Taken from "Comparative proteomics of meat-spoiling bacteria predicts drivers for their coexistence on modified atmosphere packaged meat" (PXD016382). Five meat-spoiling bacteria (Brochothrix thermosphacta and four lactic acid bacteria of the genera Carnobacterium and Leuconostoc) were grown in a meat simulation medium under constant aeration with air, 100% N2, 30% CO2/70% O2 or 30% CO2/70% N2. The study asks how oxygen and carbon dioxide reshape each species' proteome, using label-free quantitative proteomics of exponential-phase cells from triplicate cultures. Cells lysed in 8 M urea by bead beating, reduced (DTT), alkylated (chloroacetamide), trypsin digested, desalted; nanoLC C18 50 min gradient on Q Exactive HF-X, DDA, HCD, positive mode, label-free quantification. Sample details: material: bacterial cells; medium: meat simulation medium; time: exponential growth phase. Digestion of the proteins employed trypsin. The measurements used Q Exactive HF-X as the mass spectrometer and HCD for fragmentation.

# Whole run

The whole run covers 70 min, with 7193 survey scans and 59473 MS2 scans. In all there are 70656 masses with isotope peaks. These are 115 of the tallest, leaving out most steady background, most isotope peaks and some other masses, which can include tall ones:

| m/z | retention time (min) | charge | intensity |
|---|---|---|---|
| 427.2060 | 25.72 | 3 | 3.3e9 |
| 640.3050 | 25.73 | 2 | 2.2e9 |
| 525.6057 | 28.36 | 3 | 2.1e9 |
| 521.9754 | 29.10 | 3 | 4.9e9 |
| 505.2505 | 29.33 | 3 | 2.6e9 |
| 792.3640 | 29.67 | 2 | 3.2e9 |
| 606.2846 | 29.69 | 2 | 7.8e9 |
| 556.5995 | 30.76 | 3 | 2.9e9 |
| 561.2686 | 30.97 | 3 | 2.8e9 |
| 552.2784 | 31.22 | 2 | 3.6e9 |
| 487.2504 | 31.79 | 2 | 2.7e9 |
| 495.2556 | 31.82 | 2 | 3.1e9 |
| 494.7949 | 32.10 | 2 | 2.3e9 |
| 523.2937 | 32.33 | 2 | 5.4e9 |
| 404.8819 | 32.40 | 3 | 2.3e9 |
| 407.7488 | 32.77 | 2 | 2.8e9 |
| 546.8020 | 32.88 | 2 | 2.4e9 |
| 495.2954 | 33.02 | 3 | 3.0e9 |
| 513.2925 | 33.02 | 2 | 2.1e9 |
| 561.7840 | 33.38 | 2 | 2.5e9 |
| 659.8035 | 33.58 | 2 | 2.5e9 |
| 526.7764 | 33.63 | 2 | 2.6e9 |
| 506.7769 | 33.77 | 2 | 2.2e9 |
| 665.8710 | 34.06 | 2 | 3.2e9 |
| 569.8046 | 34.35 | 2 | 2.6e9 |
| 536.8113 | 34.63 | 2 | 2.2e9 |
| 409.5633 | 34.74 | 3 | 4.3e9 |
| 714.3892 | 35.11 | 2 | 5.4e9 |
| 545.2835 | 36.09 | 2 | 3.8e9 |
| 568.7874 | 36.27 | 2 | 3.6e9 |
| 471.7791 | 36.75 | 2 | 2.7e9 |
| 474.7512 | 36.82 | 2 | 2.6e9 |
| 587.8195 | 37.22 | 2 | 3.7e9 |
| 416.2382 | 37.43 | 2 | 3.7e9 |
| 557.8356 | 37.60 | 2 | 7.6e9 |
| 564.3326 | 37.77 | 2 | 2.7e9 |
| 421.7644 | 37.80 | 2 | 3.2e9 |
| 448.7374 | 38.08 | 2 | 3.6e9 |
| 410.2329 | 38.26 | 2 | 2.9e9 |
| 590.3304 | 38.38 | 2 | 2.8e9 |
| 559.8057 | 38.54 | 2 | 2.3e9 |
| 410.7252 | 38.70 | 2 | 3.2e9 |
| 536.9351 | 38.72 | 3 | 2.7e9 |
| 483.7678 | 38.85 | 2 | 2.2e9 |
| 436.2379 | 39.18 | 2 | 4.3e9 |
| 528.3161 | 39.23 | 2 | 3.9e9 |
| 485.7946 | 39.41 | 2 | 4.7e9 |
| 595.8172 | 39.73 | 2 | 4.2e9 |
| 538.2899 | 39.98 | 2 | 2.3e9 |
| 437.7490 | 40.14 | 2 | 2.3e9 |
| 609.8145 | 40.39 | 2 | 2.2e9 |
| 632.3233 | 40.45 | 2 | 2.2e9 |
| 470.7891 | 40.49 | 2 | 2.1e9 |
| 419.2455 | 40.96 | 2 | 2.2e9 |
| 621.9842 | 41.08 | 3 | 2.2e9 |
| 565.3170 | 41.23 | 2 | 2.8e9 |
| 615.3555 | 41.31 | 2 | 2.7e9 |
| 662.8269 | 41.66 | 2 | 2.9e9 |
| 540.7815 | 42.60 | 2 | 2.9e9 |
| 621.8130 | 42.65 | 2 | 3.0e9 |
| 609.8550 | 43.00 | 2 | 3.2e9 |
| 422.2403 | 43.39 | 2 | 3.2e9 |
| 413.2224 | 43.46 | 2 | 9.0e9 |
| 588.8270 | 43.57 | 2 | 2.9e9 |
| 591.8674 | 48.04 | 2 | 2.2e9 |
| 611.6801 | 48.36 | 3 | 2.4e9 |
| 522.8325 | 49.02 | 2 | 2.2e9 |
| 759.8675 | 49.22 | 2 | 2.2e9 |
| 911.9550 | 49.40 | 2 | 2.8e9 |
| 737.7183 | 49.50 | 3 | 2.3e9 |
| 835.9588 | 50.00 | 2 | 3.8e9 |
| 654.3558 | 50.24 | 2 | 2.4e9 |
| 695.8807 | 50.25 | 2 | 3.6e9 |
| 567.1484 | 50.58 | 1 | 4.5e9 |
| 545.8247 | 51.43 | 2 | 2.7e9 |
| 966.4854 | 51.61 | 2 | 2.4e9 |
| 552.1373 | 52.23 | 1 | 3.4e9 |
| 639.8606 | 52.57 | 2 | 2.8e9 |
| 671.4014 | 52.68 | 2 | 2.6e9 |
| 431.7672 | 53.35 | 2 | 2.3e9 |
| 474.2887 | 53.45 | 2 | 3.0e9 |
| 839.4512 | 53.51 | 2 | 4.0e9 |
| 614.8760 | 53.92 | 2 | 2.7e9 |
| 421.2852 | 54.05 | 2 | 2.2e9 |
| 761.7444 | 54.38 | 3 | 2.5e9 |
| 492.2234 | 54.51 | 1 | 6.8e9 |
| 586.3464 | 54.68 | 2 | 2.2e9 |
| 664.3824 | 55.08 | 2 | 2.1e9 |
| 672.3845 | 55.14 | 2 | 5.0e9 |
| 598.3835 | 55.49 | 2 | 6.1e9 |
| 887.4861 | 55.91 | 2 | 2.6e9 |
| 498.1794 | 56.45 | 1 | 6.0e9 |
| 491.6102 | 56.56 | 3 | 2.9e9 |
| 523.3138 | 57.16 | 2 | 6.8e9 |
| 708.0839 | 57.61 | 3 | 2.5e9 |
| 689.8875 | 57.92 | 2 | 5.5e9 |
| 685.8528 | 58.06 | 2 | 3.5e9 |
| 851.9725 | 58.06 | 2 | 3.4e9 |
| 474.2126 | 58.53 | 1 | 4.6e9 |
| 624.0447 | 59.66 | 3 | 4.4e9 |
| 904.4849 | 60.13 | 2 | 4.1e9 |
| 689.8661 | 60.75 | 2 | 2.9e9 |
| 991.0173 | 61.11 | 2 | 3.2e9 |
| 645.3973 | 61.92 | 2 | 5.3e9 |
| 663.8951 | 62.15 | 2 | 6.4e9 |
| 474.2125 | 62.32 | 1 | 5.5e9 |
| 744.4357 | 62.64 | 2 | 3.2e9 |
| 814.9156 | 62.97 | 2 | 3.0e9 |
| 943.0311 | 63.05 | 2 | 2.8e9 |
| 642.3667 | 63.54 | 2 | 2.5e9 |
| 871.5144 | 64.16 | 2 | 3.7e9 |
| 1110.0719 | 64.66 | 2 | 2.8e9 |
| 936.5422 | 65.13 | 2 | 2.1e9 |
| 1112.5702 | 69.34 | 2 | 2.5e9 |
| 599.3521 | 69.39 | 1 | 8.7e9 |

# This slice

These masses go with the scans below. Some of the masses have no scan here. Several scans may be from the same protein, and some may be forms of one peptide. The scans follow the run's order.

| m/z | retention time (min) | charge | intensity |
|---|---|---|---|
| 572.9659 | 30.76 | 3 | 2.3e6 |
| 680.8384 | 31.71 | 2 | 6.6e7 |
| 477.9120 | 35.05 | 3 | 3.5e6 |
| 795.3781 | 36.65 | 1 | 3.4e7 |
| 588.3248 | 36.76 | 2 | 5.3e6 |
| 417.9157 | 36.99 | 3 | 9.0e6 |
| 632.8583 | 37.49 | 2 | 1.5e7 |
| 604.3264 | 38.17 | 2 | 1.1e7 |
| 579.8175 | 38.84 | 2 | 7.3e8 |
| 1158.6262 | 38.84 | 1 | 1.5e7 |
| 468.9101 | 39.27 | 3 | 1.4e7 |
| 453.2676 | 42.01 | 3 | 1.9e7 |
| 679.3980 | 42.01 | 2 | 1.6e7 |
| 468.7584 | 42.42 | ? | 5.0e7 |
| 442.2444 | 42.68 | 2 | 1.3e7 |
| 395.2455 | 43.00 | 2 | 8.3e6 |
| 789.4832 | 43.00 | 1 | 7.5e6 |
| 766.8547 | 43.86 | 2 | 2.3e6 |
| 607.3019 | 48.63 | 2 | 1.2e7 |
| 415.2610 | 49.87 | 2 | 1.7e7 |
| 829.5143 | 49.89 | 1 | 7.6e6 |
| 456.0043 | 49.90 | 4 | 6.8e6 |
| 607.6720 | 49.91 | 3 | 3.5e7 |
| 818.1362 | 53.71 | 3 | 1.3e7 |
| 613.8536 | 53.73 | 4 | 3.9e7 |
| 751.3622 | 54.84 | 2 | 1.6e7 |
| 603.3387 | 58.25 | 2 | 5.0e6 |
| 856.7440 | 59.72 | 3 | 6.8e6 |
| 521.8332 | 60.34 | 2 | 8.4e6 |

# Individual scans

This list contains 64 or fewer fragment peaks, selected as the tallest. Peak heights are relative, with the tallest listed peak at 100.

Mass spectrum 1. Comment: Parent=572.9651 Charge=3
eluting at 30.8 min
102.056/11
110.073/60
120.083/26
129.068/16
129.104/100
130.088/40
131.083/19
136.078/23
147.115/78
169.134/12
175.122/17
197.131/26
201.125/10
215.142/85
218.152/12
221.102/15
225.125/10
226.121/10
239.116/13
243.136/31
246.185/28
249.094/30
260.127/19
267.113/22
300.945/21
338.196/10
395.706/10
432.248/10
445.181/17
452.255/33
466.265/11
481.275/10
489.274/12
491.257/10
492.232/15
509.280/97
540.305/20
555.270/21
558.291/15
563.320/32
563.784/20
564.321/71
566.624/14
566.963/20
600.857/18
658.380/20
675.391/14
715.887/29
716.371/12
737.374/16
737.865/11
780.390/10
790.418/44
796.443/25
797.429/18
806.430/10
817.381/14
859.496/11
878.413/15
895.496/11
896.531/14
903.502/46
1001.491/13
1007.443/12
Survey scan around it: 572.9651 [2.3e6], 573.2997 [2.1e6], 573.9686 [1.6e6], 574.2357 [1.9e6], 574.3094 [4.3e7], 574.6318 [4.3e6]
Interpreted peaks: y1 (175.122), y5 (563.320), y13²⁺ (737.374), b2 (243.136), b2-H2O (225.125), b9-H2O (1007.443), a1 (102.056), a2 (215.142), prec-H2O³⁺ (566.624), Imm-H (110.073), y5+i (564.321), prec-H2O³⁺+i (566.963)
Candidates, best first:
1. ELSHDTNLDKSTLSR with an M+1 precursor - 60%
2. something unlisted - 40%

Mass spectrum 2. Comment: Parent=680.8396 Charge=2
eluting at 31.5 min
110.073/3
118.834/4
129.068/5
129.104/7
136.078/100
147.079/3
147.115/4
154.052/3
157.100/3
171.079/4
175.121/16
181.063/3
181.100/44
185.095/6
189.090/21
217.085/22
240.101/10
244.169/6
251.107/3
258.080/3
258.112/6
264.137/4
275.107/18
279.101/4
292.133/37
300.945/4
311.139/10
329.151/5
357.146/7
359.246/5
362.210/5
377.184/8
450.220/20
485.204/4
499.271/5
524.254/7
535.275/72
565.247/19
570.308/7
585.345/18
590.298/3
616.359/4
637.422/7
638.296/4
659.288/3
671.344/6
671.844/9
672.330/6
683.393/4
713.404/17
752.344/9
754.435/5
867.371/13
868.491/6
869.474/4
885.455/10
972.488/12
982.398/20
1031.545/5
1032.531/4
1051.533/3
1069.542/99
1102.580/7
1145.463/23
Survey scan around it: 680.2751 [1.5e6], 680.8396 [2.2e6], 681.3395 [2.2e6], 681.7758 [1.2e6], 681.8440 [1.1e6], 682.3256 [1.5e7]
Interpreted peaks: y1 (175.121), y3 (359.246), y5 (585.345), y6 (713.404), y8 (885.455), y9 (972.488), y10 (1069.542), y10²⁺ (535.275), b2 (292.133), y10-H2O (1051.533), y11-H2O²⁺ (590.298), b2-NH3 (275.107), a2 (264.137), prec-NH3²⁺ (672.330), int(PS-CO) (157.100), int(PS) (185.095), int(PSGD) (357.146), int(PSGDQ) (485.204), Imm-Y (136.078)
Candidates, best first:
1. YQPSGDQPEAIR - 99%
Probable co-eluting peptide: SEYDDNNFSDR, 2+, precursor 681.28. Ions: b2 (217.085), y3 (377.184), y4 (524.254), y5 (638.296), y6 (752.344), y7 (867.371), y8 (982.398), y9 (1145.463)

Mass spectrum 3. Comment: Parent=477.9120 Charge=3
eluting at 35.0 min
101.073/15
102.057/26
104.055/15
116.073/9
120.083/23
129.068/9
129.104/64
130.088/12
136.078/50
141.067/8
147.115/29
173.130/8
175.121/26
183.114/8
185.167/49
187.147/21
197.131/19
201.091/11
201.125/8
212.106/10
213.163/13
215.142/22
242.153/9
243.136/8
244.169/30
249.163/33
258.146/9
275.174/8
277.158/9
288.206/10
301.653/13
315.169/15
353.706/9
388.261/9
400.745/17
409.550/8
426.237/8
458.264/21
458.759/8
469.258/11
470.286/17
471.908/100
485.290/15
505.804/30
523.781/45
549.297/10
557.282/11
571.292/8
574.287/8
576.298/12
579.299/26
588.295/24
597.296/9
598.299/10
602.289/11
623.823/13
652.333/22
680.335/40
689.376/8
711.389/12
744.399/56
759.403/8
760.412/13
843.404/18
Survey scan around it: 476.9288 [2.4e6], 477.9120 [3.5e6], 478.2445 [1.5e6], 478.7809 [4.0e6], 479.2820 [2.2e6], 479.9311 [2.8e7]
Interpreted peaks: y1 (175.121), y2 (288.206), y6²⁺ (400.745), y7²⁺ (458.264), y8²⁺ (523.781), y10²⁺ (623.823), y11²⁺ (652.333), y9-H2O²⁺ (579.299), a1 (101.073), prec-H2O³⁺ (471.908), Imm-E (102.057), Imm-M (104.055)
Candidates, best first:
1. QGAEMDRNELLR - 99%

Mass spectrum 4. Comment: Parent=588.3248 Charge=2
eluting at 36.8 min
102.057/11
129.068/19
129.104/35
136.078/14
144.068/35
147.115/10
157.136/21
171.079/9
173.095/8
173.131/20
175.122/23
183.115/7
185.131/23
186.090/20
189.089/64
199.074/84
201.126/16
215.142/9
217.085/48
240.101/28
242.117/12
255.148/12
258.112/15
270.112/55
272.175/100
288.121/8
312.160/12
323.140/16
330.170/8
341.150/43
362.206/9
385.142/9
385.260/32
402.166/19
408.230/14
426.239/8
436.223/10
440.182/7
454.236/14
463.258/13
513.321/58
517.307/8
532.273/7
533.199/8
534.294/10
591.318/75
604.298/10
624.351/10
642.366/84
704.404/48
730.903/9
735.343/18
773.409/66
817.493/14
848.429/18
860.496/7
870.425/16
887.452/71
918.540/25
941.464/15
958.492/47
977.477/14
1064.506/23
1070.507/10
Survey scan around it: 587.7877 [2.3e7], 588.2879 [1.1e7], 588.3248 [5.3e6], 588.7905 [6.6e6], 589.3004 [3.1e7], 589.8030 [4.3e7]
Interpreted peaks: y1 (147.115), y4 (362.206), y5 (463.258), y6 (534.294), y7 (591.318), y8 (704.404), y9 (817.493), y10 (918.540), b2 (258.112), y1-H2O (129.104), b2-H2O (240.101), b3-H2O (341.150), b4-H2O (454.236), b6-H2O (624.351), a1 (102.057)
Candidates, best first:
1. EQTLLGATGTGK - 99%
Probable co-eluting peptide: DTANMEQLPR, 2+, precursor 587.79. Ions: y1 (175.122), b2 (217.085), y2 (272.175), b3 (288.121), y3 (385.260), b4 (402.166), y4 (513.321), y5 (642.366), y6 (773.409), y7 (887.452), y8 (958.492)

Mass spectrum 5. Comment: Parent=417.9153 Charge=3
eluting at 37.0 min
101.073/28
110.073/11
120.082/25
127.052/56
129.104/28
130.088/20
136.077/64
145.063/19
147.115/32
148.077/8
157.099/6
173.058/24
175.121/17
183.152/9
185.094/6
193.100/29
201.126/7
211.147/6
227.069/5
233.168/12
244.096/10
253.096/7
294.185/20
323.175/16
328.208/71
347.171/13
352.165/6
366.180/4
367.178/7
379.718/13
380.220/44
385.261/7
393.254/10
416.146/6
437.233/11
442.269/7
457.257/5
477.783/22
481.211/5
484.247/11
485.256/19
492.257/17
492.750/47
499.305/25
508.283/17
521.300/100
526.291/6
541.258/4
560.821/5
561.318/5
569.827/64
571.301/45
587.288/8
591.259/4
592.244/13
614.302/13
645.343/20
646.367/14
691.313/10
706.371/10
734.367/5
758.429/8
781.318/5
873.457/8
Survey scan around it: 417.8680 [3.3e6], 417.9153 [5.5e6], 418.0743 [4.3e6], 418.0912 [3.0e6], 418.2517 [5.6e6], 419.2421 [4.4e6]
Interpreted peaks: y1 (175.121), y3 (385.261), y5²⁺ (328.208), y7²⁺ (442.269), y8²⁺ (477.783), y9²⁺ (521.300), y10²⁺ (569.827), y10³⁺ (380.220), b2 (211.147), y10-H2O²⁺ (560.821), y10-NH3²⁺ (561.318), a2 (183.152), int(PSALD) (484.247)
Candidates, best first:
1. LPSALDNRPLR - 99%

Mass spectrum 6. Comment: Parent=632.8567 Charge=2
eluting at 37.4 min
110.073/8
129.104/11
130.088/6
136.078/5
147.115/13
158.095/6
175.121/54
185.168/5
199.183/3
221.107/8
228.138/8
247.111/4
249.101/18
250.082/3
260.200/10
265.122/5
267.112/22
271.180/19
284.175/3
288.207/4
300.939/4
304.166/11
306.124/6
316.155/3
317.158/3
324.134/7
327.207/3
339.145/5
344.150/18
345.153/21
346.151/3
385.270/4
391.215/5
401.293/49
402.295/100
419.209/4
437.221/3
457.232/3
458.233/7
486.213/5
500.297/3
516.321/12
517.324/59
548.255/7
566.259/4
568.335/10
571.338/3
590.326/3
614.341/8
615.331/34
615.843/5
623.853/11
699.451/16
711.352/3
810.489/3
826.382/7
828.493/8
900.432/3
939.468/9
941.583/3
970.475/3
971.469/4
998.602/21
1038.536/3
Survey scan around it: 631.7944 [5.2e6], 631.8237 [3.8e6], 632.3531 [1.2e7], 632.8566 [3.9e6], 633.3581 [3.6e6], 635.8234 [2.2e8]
Interpreted peaks: y1 (147.115), y2 (260.200), y6 (699.451), y7 (828.493), y8 (941.583), y9 (998.602), y10²⁺ (568.335), b2 (267.112), b3 (324.134), b4 (437.221), b5 (566.259), y1-H2O (129.104), y1-NH3 (130.088), y7-H2O (810.489), b2-H2O (249.101), b3-H2O (306.124), b4-H2O (419.209), b5-H2O (548.255), prec-H2O²⁺ (623.853), Imm-H (110.073)
Candidates, best first:
1. EHGIEPQTIIK - 99%
Probable co-eluting peptide: GAVVIDNTSAYR, 2+, precursor 633.34. Ions: y1 (175.121), b3 (228.138), b4 (327.207), y6 (711.352), y7 (826.382), y8 (939.468), y9 (1038.536)

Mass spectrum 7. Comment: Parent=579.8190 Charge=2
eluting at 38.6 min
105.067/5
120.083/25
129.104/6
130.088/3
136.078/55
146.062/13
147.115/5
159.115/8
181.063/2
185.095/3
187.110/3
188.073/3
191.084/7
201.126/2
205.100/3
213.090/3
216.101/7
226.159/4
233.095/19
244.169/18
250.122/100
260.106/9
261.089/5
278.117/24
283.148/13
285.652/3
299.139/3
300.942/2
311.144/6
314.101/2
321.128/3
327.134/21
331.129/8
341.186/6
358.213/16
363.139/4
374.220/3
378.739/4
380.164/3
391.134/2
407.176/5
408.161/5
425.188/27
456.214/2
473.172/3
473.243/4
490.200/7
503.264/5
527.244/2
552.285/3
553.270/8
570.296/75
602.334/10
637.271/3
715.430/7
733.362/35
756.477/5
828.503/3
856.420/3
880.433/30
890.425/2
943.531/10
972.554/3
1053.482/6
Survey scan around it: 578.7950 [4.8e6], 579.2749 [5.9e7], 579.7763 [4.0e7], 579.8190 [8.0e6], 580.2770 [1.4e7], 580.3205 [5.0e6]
Interpreted peaks: y3 (374.220), y4 (503.264), y5 (602.334), y6²⁺ (358.213), y7 (828.503), y8 (943.531), b2 (216.101), b3 (331.129), b3-NH3 (314.101)
Candidates, best first:
1. SQDLLVEAQR - 90%
Probable co-eluting peptide: NYFYPDNPK, 2+, precursor 579.28. Ions: y1 (147.115), y2 (244.169), b2 (278.117), b3 (425.188), y4 (473.243), y5 (570.296), y6 (733.362), y7 (880.433)

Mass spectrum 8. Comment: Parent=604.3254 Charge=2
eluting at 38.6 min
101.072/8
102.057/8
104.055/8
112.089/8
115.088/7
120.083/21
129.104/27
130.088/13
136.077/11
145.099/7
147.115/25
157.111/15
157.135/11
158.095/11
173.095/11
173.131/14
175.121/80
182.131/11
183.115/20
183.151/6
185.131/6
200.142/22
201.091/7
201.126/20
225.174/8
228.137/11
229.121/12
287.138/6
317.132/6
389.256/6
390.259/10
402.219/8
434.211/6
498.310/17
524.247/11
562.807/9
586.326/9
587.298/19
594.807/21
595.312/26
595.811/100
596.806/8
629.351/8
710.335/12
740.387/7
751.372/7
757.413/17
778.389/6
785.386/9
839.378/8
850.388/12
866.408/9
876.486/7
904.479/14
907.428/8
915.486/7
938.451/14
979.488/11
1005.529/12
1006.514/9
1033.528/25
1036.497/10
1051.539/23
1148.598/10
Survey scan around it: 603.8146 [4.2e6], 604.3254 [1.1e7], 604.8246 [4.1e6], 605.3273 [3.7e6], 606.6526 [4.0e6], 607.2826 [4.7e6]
Interpreted peaks: y1 (175.121), y5 (710.335), y6 (839.378), y7 (938.451), y8 (1051.539), b4 (498.310), b5 (629.351), b6 (757.413), b7 (904.479), b8 (1033.528), y1-H2O (157.111), y1-NH3 (158.095), y2-NH3 (287.138), y3-NH3 (434.211), b6-NH3 (740.387), a7 (876.486), a8 (1005.529), prec-NH3²⁺ (595.811), int(VE-CO) (201.126), int(VE) (229.121), Imm-Q (101.072), Imm-E (102.057), Imm-M (104.055), Imm-R-NH3 (112.089), Imm-F (120.083)
Candidates, best first:
1. RLVEMQFER - 99%

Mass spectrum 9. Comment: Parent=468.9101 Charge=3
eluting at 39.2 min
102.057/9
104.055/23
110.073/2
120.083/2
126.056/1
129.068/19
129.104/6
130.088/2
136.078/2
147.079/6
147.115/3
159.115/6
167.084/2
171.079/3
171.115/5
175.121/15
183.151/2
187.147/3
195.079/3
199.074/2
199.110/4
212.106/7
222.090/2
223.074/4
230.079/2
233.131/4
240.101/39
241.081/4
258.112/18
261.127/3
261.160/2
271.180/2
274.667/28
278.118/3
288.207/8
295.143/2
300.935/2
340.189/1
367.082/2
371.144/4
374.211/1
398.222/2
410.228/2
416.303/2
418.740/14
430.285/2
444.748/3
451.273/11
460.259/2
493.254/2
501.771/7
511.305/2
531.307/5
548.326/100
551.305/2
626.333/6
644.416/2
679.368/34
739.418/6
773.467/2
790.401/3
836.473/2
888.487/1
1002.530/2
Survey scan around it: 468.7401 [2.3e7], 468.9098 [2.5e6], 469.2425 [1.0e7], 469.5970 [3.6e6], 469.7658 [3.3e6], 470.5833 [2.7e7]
Interpreted peaks: y1 (175.121), y2 (288.207), y3 (416.303), y5 (644.416), y6 (773.467), y7 (888.487), y7²⁺ (444.748), y8 (1002.530), y8²⁺ (501.771), y9²⁺ (551.305), y2-NH3 (271.180), y8-NH3²⁺ (493.254), b2-H2O (199.074), a1 (102.057)
Candidates, best first:
1. ESSVNDEIDKLR - 90%

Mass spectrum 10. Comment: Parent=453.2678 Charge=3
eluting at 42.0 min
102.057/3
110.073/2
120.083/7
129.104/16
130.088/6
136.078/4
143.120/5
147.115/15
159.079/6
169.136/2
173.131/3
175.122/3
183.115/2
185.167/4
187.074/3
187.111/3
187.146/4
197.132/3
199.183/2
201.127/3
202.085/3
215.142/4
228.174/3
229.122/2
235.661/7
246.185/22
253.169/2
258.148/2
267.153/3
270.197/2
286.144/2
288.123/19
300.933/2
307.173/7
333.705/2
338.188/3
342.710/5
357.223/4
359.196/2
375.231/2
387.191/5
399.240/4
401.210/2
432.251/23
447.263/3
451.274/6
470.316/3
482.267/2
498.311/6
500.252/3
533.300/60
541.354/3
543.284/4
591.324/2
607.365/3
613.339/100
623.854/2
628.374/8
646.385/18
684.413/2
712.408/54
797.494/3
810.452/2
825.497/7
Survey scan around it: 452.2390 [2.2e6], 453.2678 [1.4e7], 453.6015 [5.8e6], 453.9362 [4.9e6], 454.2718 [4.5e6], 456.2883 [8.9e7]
Interpreted peaks: y1 (147.115), y2 (246.185), y3 (375.231), y4 (432.251), y5 (533.300), y5²⁺ (267.153), y6 (646.385), b2 (270.197), b3 (399.240), b4 (498.311), b5 (613.339), b5²⁺ (307.173), b6 (712.408), b7 (825.497), y1-H2O (129.104), y1-NH3 (130.088), y2-H2O (228.174), y5-H2O²⁺ (258.148), y6-H2O (628.374), b2-NH3 (253.169), a4 (470.316), a6 (684.413), a7 (797.494), prec-H2O³⁺ (447.263), int(TG) (159.079), int(GE) (187.074), int(LT-CO) (187.146), int(LT-H2O) (197.132), int(EV-CO) (201.127), int(LT) (215.142), int(EV) (229.122), int(GEV) (286.144), int(TGE) (288.123), int(TGEV) (387.191), int(LTGE) (401.210), int(REVD) (500.252), Imm-E (102.057)
Candidates, best first:
1. IREVDVLTGEVK - 99%

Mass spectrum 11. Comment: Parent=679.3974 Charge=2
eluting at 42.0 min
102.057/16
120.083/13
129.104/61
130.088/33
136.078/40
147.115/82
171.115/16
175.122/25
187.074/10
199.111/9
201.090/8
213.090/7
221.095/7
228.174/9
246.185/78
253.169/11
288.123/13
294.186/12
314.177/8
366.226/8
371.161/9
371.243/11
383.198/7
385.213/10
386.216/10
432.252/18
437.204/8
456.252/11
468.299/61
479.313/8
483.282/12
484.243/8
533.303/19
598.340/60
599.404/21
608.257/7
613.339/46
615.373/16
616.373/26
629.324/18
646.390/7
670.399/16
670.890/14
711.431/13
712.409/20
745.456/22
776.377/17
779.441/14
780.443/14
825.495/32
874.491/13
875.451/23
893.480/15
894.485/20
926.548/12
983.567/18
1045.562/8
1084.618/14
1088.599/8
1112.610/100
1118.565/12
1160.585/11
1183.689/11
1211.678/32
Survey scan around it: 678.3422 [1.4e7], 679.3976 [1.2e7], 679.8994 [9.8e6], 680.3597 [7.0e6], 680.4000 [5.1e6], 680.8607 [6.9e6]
The same neutral mass as scan 10, in a different charge state and at about the same time. Shared peaks include scan 10's b5, b6, b7, y1, y2, y4, y5 and y6.
Interpreted peaks: y1 (147.115), y2 (246.185), y4 (432.252), y5 (533.303), y6 (646.390), y7 (745.456), y10 (1088.599), b5 (613.339), b6 (712.409), b7 (825.495), b8 (926.548), b9 (983.567), b10 (1112.610), b11 (1211.678), y1-H2O (129.104), y1-NH3 (130.088), y2-H2O (228.174), b2-NH3 (253.169), b9-H2O²⁺ (483.282), a3 (371.243), a10 (1084.618), a11 (1183.689), prec-H2O²⁺ (670.399), prec-NH3²⁺ (670.890), int(GE) (187.074), int(TGE) (288.123), int(VDV) (314.177), Imm-E (102.057)
Candidates, best first:
1. IREVDVLTGEVK - 99%

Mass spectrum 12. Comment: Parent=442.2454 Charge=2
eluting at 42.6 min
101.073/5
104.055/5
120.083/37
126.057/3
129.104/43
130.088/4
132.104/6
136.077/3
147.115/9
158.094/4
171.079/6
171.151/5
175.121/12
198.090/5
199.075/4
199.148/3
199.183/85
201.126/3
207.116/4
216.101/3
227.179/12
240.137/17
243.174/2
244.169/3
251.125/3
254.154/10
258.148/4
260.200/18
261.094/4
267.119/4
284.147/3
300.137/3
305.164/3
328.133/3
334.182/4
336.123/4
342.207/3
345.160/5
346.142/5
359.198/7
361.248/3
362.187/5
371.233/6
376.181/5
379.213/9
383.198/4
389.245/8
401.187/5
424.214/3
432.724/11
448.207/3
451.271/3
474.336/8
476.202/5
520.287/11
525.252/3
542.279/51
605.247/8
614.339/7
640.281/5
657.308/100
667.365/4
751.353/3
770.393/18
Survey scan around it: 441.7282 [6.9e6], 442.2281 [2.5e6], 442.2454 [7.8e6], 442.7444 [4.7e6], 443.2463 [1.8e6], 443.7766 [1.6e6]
Interpreted peaks: y1 (175.121), y3 (379.213), y4 (542.279), y5 (657.308), y6 (770.393), b2 (227.179), b3 (342.207), y1-NH3 (158.094), y2-NH3 (305.164), y3-NH3 (362.187), y4-NH3 (525.252), y5-NH3 (640.281), a2 (199.183), int(DYG) (336.123), Imm-F (120.083), Imm-Y (136.077)
Candidates, best first:
1. LIDYGFR - 99%

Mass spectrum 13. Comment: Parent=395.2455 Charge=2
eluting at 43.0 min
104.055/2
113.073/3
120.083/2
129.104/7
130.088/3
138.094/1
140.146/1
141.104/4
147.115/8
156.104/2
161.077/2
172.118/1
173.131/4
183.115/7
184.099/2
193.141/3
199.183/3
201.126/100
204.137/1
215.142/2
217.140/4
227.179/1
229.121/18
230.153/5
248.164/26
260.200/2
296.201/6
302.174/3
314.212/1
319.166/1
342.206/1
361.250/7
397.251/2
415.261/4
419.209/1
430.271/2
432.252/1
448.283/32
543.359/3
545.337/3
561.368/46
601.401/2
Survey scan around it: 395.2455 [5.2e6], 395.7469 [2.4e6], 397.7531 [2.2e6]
Interpreted peaks: y1 (147.115), y2 (248.164), y3 (361.250), y4 (448.283), y5 (561.368), b2 (229.121), b3 (342.206), y1-H2O (129.104), y1-NH3 (130.088), y2-H2O (230.153), y4-H2O (430.271), y5-H2O (543.359), a2 (201.126), a3 (314.212), int(LI-CO) (199.183), int(IT) (215.142), int(LI) (227.179), int(SIT) (302.174), int(ISIT) (415.261)
Candidates, best first:
1. DLISITK - 99%

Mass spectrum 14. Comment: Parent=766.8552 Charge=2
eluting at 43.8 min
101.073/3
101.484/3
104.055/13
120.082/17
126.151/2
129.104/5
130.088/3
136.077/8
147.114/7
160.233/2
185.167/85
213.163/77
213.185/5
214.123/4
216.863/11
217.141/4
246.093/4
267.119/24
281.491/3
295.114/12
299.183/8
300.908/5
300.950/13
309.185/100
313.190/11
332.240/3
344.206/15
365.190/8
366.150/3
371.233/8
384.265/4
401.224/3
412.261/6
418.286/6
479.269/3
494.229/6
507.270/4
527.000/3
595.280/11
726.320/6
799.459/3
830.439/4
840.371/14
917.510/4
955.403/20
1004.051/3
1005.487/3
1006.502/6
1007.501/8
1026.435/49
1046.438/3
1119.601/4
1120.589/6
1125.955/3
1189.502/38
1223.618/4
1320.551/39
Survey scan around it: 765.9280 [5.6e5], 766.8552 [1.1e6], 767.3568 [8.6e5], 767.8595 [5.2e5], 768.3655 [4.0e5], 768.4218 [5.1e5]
Interpreted peaks: y1 (147.114), y3 (365.190), y4 (494.229), y5 (595.280), y6 (726.320), y7 (840.371), y8 (955.403), y9 (1026.435), y10 (1189.502), y11 (1320.551), b2 (213.163), b3 (344.206), b4 (507.270), y1-H2O (129.104), y1-NH3 (130.088), a2 (185.167), int(NM) (246.093), int(MY-CO) (267.119), int(MY) (295.114), Imm-M (104.055), Imm-Y (136.077)
Candidates, best first:
1. VIMYADNMTESMK - 99%

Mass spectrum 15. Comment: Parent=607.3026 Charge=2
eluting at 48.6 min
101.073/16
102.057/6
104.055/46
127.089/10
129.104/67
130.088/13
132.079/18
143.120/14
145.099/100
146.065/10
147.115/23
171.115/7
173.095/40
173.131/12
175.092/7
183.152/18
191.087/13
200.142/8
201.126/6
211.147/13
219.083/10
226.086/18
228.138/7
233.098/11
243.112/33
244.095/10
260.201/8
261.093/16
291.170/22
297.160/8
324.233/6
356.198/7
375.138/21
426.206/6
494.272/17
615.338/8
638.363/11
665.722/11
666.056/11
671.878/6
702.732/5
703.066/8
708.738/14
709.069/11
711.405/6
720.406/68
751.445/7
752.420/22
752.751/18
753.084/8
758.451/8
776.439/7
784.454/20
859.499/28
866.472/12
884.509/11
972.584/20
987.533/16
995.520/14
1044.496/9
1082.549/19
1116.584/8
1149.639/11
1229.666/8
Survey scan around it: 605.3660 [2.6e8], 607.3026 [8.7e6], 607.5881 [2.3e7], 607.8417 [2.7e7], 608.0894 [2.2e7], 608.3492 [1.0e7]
Interpreted peaks: y1 (147.115), y2 (260.201), y5 (638.363), y6 (751.445), y7 (866.472), y8 (995.520), y9 (1082.549), b2 (219.083), y1-H2O (129.104), y1-NH3 (130.088), a2 (191.087), Imm-E (102.057), Imm-M (104.055)
Candidates, best first:
1. MSEDLTNYLK - 99%
Probable co-eluting peptide: TAMENLSIKPIIEPIRGGTDGSK, 4+, precursor 607.59. Ions: b2 (173.095), y3 (291.170), y10 (987.533), y11 (1116.584), y12 (1229.666)

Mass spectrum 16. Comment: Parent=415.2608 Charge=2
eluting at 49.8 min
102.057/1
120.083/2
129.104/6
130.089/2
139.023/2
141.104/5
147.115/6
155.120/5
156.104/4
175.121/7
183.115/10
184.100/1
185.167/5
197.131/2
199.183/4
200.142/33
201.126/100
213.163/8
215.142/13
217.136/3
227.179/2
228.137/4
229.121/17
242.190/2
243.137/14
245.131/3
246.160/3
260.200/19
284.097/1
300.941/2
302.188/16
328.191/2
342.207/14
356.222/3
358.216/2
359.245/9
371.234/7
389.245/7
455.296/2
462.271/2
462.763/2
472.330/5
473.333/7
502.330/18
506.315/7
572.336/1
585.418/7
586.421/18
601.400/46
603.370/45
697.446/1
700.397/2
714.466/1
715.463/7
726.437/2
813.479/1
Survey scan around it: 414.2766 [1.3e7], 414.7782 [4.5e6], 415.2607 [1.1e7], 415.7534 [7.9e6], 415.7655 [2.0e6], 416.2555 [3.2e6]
Interpreted peaks: y1 (147.115), y2 (260.200), y3 (389.245), y4 (502.330), y5 (601.400), b2 (229.121), b3 (328.191), y1-H2O (129.104), y1-NH3 (130.089), y2-H2O (242.190), y3-H2O (371.234), a2 (201.126), int(IV-CO) (185.167), int(IV) (213.163), int(VLE) (342.207), int(IVLE) (455.296), Imm-E (102.057)
Candidates, best first:
1. DIVLELK - 99%
Probable co-eluting peptide: LEILLAR, 2+, precursor 414.28. Ions: y1 (175.121), b2 (243.137), y2 (246.160), b3 (356.222), y3 (359.245), y4 (472.330), y5 (585.418)

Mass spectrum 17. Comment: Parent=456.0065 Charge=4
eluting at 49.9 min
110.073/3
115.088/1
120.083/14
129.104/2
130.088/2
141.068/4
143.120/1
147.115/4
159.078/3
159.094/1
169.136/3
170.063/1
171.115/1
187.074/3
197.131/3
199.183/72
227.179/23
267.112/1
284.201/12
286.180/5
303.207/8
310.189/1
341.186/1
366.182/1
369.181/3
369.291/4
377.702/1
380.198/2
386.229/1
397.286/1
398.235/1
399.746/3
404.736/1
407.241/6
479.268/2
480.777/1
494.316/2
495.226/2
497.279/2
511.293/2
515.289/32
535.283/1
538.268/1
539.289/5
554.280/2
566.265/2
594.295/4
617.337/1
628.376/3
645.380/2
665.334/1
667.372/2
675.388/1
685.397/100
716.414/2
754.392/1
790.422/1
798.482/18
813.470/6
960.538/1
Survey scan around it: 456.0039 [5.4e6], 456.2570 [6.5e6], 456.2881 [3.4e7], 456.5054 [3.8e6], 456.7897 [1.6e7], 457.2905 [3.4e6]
Interpreted peaks: y1 (147.115), y5 (645.380), y6 (716.414), y7 (813.470), y7²⁺ (407.241), y8 (960.538), y8²⁺ (480.777), y10³⁺ (386.229), y11²⁺ (628.376), b2 (187.074), b5 (566.265), b6 (665.334), y1-H2O (129.104), y1-NH3 (130.088), y7-H2O²⁺ (398.235), a2 (159.078), a5 (538.268), Imm-H (110.073), Imm-F (120.083)
Candidates, best first:
1. ADIEHVPVFPATHFIK - 90%

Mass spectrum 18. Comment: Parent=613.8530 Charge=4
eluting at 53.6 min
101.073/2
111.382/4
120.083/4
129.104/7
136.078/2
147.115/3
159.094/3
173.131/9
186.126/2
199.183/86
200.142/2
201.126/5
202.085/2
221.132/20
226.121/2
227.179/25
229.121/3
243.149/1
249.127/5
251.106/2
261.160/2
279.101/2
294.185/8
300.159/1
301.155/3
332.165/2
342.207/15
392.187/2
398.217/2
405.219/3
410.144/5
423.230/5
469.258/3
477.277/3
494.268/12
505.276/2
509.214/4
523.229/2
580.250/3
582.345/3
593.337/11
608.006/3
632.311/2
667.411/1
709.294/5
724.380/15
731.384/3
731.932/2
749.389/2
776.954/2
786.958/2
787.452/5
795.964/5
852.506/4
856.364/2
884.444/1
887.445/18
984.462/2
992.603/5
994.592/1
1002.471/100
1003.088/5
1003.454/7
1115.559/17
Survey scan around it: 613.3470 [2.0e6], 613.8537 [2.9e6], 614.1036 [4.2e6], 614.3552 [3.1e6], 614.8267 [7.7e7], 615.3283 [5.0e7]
Interpreted peaks: y1 (147.115), y2 (261.160), y3 (398.217), y4 (469.258), y5 (582.345), y9 (992.603), y12²⁺ (667.411), y13²⁺ (731.932), y14²⁺ (795.964), y15²⁺ (852.506), b2 (249.127), b7 (749.389), y1-H2O (129.104), y2-H2O (243.149), y14-H2O²⁺ (786.958), y14-NH3²⁺ (787.452), b3-H2O (332.165), b6-H2O (632.311), b7-H2O (731.384), a2 (221.132), Imm-Q (101.073), Imm-F (120.083)
Candidates, best first:
1. TFTVSNVIQEVNKPTLVIAHNK - 90%

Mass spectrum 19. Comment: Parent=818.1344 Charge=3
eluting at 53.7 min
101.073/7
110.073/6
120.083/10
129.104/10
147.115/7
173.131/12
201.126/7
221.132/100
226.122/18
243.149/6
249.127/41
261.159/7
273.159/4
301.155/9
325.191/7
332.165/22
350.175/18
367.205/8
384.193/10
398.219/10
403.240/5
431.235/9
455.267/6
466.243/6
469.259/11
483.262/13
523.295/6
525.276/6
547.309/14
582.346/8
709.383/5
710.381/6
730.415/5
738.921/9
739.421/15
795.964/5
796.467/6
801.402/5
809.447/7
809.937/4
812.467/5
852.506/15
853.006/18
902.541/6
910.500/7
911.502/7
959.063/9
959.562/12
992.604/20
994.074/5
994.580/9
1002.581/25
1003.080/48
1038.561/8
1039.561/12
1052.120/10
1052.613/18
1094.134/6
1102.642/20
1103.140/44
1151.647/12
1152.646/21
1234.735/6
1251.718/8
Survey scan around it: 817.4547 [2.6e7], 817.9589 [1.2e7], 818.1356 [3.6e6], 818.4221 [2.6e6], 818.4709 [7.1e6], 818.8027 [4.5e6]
The same neutral mass as scan 18, in a different charge state and at about the same time. Shared peaks include that scan's y1, y2, y3, y4, y5, y9, y14²⁺ and y15²⁺.
Interpreted peaks: y1 (147.115), y2 (261.159), y3 (398.219), y4 (469.259), y5 (582.346), y9 (992.604), y11 (1234.735), y14²⁺ (795.964), y15²⁺ (852.506), y17²⁺ (959.063), y18²⁺ (1002.581), y19²⁺ (1052.120), y20²⁺ (1102.642), b2 (249.127), b3 (350.175), y1-H2O (129.104), y2-H2O (243.149), y18-NH3²⁺ (994.074), y20-NH3²⁺ (1094.134), b3-H2O (332.165), b4-H2O (431.235), a2 (221.132), prec-NH3³⁺ (812.467), int(TV-CO) (173.131), int(TV) (201.126), int(VSN) (301.155), int(NVIQ) (455.267), Imm-Q (101.073), Imm-H (110.073), Imm-F (120.083), y14²⁺+i (796.467), y15²⁺+i (853.006), y17²⁺+i (959.562), y18-NH3²⁺+i (994.580), y18²⁺+i (1003.080), y19²⁺+i (1052.613), y20²⁺+i (1103.140)
Candidates, best first:
1. TFTVSNVIQEVNKPTLVIAHNK - 99%
Probable co-eluting peptide: TGPQVIQTVWGVGYK, 2+, precursor 816.95. Ions: y3 (367.205), b4 (384.193), b5 (483.262), y5 (523.295)

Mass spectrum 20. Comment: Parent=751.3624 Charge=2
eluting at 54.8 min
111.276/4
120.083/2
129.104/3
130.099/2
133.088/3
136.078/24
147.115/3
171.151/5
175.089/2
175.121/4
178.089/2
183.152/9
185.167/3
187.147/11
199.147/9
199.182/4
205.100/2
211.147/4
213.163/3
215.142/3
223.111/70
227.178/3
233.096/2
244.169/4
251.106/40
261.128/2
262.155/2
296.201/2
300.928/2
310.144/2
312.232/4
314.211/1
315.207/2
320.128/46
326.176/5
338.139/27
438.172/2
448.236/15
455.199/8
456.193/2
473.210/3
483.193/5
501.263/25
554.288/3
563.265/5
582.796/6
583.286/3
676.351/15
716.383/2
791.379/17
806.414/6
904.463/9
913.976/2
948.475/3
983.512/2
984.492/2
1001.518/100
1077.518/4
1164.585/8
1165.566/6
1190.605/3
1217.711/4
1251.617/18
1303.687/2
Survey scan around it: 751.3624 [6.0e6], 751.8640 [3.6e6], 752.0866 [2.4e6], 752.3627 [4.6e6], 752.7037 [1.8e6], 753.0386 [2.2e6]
Interpreted peaks: no ion series assigned
Candidates, best first: no peptide assigned

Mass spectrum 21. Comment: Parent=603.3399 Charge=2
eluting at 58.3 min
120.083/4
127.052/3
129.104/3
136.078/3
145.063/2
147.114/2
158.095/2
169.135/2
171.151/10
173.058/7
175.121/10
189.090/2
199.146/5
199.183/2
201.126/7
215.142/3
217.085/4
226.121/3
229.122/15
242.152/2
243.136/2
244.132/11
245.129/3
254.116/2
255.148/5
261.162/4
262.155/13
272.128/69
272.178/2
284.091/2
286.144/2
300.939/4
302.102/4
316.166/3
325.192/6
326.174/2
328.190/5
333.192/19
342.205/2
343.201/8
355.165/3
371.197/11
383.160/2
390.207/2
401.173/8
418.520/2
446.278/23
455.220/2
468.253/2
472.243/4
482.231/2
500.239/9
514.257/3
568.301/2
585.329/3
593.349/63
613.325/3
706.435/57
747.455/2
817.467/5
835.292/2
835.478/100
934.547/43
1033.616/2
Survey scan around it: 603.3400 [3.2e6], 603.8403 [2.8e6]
Interpreted peaks: y1 (175.121), y2 (262.155), y3 (333.192), y4 (446.278), y5 (593.349), y6 (706.435), y7 (835.478), y8 (934.547), y9 (1033.616), b2 (173.058), b3 (272.128), b4 (371.197), b5 (500.239), b6 (613.325), y1-NH3 (158.095), y2-NH3 (245.129), y3-NH3 (316.166), y7-H2O (817.467), b3-H2O (254.116), b5-H2O (482.231), a2 (145.063), a3 (244.132), a4 (343.201), a5 (472.243), a6 (585.329), int(VV-CO) (171.151), int(VV) (199.146), int(VE-CO) (201.126), int(EI-CO) (215.142), int(VE) (229.122), int(EI) (243.136), int(IF) (261.162), int(VVE) (328.190), int(VEI) (342.205), int(EIF) (390.207), Imm-F (120.083)
Candidates, best first:
1. GDVVEIFLASR - 99%

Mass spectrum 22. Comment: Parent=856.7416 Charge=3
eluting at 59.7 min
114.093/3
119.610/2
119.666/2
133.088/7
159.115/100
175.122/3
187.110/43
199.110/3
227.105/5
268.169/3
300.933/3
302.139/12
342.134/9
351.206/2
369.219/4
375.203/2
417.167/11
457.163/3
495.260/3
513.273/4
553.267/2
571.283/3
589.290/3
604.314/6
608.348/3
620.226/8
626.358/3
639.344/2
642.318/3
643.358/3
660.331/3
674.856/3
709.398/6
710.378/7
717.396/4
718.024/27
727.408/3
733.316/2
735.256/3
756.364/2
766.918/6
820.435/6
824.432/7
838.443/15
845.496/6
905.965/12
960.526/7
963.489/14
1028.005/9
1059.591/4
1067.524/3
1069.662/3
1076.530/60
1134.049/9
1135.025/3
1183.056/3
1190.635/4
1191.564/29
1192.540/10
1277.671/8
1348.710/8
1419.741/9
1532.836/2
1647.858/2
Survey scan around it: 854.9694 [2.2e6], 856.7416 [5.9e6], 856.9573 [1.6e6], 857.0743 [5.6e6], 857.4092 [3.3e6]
Interpreted peaks: y1 (175.122), y3 (375.203), y5 (604.314), y6 (717.396), y7 (845.496), y8 (960.526), y9 (1059.591), y10 (1190.635), y11 (1277.671), y11²⁺ (639.344), y12 (1348.710), y12²⁺ (674.856), y13 (1419.741), y13²⁺ (710.378), y14 (1532.836), y14²⁺ (766.918), y15 (1647.858), y15²⁺ (824.432), y16²⁺ (905.965), y17²⁺ (963.489), y18²⁺ (1028.005), y19²⁺ (1076.530), y20²⁺ (1134.049), y20³⁺ (756.364), y21²⁺ (1191.564), b2 (187.110), b3 (302.139), b4 (417.167), y19-H2O²⁺ (1067.524), y21-NH3²⁺ (1183.056), a2 (159.115), int(PE-CO) (199.110), int(PE) (227.105), int(DPE) (342.134), int(DDPE) (457.163), int(PEDYD) (620.226), int(PEDYDI) (733.316)
Candidates, best first:
1. SVDDPEDYDIAASMVDKLTQAER - 99%

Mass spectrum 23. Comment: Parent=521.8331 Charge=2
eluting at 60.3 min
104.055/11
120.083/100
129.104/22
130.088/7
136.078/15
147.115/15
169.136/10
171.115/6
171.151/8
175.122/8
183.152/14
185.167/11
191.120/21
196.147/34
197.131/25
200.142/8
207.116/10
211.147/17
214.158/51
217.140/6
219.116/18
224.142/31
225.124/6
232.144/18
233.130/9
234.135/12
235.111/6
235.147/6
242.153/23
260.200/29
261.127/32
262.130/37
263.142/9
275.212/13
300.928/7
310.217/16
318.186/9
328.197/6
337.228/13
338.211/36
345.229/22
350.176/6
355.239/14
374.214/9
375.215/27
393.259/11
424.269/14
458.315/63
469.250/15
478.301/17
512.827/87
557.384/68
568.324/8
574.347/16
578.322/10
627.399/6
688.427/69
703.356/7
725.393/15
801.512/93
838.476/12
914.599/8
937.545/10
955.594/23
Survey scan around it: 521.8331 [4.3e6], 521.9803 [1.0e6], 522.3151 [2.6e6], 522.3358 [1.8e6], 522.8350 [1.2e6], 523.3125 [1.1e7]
Interpreted peaks: y1 (175.122), y2 (232.144), y3 (345.229), y4 (458.315), y5 (557.384), y6 (688.427), y7 (801.512), y8 (914.599), b2 (242.153), b3 (355.239), b2-H2O (224.142), b2-NH3 (225.124), b3-H2O (337.228), b3-NH3 (338.211), b4-NH3 (469.250), b5-NH3 (568.324), a2 (214.158), prec-H2O²⁺ (512.827), int(LG) (171.115), Imm-M (104.055)
Candidates, best first:
1. QLLMVLLGR - 99%

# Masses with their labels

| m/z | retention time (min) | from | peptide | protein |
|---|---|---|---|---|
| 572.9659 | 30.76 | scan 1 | ELSHDTNLDKSTLSR with an M+1 precursor (uncertain) | MarR family transcriptional regulator (A0A7Z8CZ27), if the peptide is right |
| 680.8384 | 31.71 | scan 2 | YQPSGDQPEAIR | uvrB |
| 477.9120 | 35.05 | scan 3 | QGAEMDRNELLR | uvrB |
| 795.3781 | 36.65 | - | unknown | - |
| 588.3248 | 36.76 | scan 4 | EQTLLGATGTGK | uvrB |
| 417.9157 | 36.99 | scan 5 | LPSALDNRPLR | uvrB |
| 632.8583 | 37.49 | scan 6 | EHGIEPQTIIK | uvrB |
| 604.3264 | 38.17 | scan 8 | RLVEMQFER | uvrB |
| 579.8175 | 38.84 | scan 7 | SQDLLVEAQR | uvrB |
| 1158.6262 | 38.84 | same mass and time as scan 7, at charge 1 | SQDLLVEAQR | uvrB |
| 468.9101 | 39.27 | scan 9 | ESSVNDEIDKLR | uvrB |
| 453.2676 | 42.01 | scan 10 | IREVDVLTGEVK | uvrB |
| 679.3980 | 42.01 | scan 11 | IREVDVLTGEVK | uvrB |
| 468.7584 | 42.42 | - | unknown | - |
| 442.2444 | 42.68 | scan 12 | LIDYGFR | uvrB |
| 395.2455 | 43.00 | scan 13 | DLISITK | uvrB |
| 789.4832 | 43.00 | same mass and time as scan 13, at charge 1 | DLISITK | uvrB |
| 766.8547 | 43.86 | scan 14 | VIMYADNMTESMK | uvrB |
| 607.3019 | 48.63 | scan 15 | MSEDLTNYLK | uvrB |
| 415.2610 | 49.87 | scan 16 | DIVLELK | uvrB |
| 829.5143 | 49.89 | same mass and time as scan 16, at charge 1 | DIVLELK | uvrB |
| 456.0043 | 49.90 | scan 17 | ADIEHVPVFPATHFIK | uvrB |
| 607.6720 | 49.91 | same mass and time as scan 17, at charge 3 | ADIEHVPVFPATHFIK | uvrB |
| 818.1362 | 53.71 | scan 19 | TFTVSNVIQEVNKPTLVIAHNK | uvrB |
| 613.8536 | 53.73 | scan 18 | TFTVSNVIQEVNKPTLVIAHNK | uvrB |
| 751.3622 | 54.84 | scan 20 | unknown | - |
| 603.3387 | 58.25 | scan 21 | GDVVEIFLASR | uvrB |
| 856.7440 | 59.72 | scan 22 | SVDDPEDYDIAASMVDKLTQAER | uvrB |
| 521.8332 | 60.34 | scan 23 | QLLMVLLGR | MarR family transcriptional regulator (A0A7Z8CZ27) |

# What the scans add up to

- Scans 2, 3, 4, 5, 6, 7, 8, 9, 10, 11, 12, 13, 14, 15, 16, 17, 18, 19, 21 and 22: 18 peptides of UvrABC system protein B (uvrB, A0A2R8A0T5). These scans cover residues 12-23, 35-68, 113-124, 164-184, 198-208, 225-252, 277-286, 362-379, 458-467, 550-562, 581-591, 595-624 and 652-658 of its 660 residues.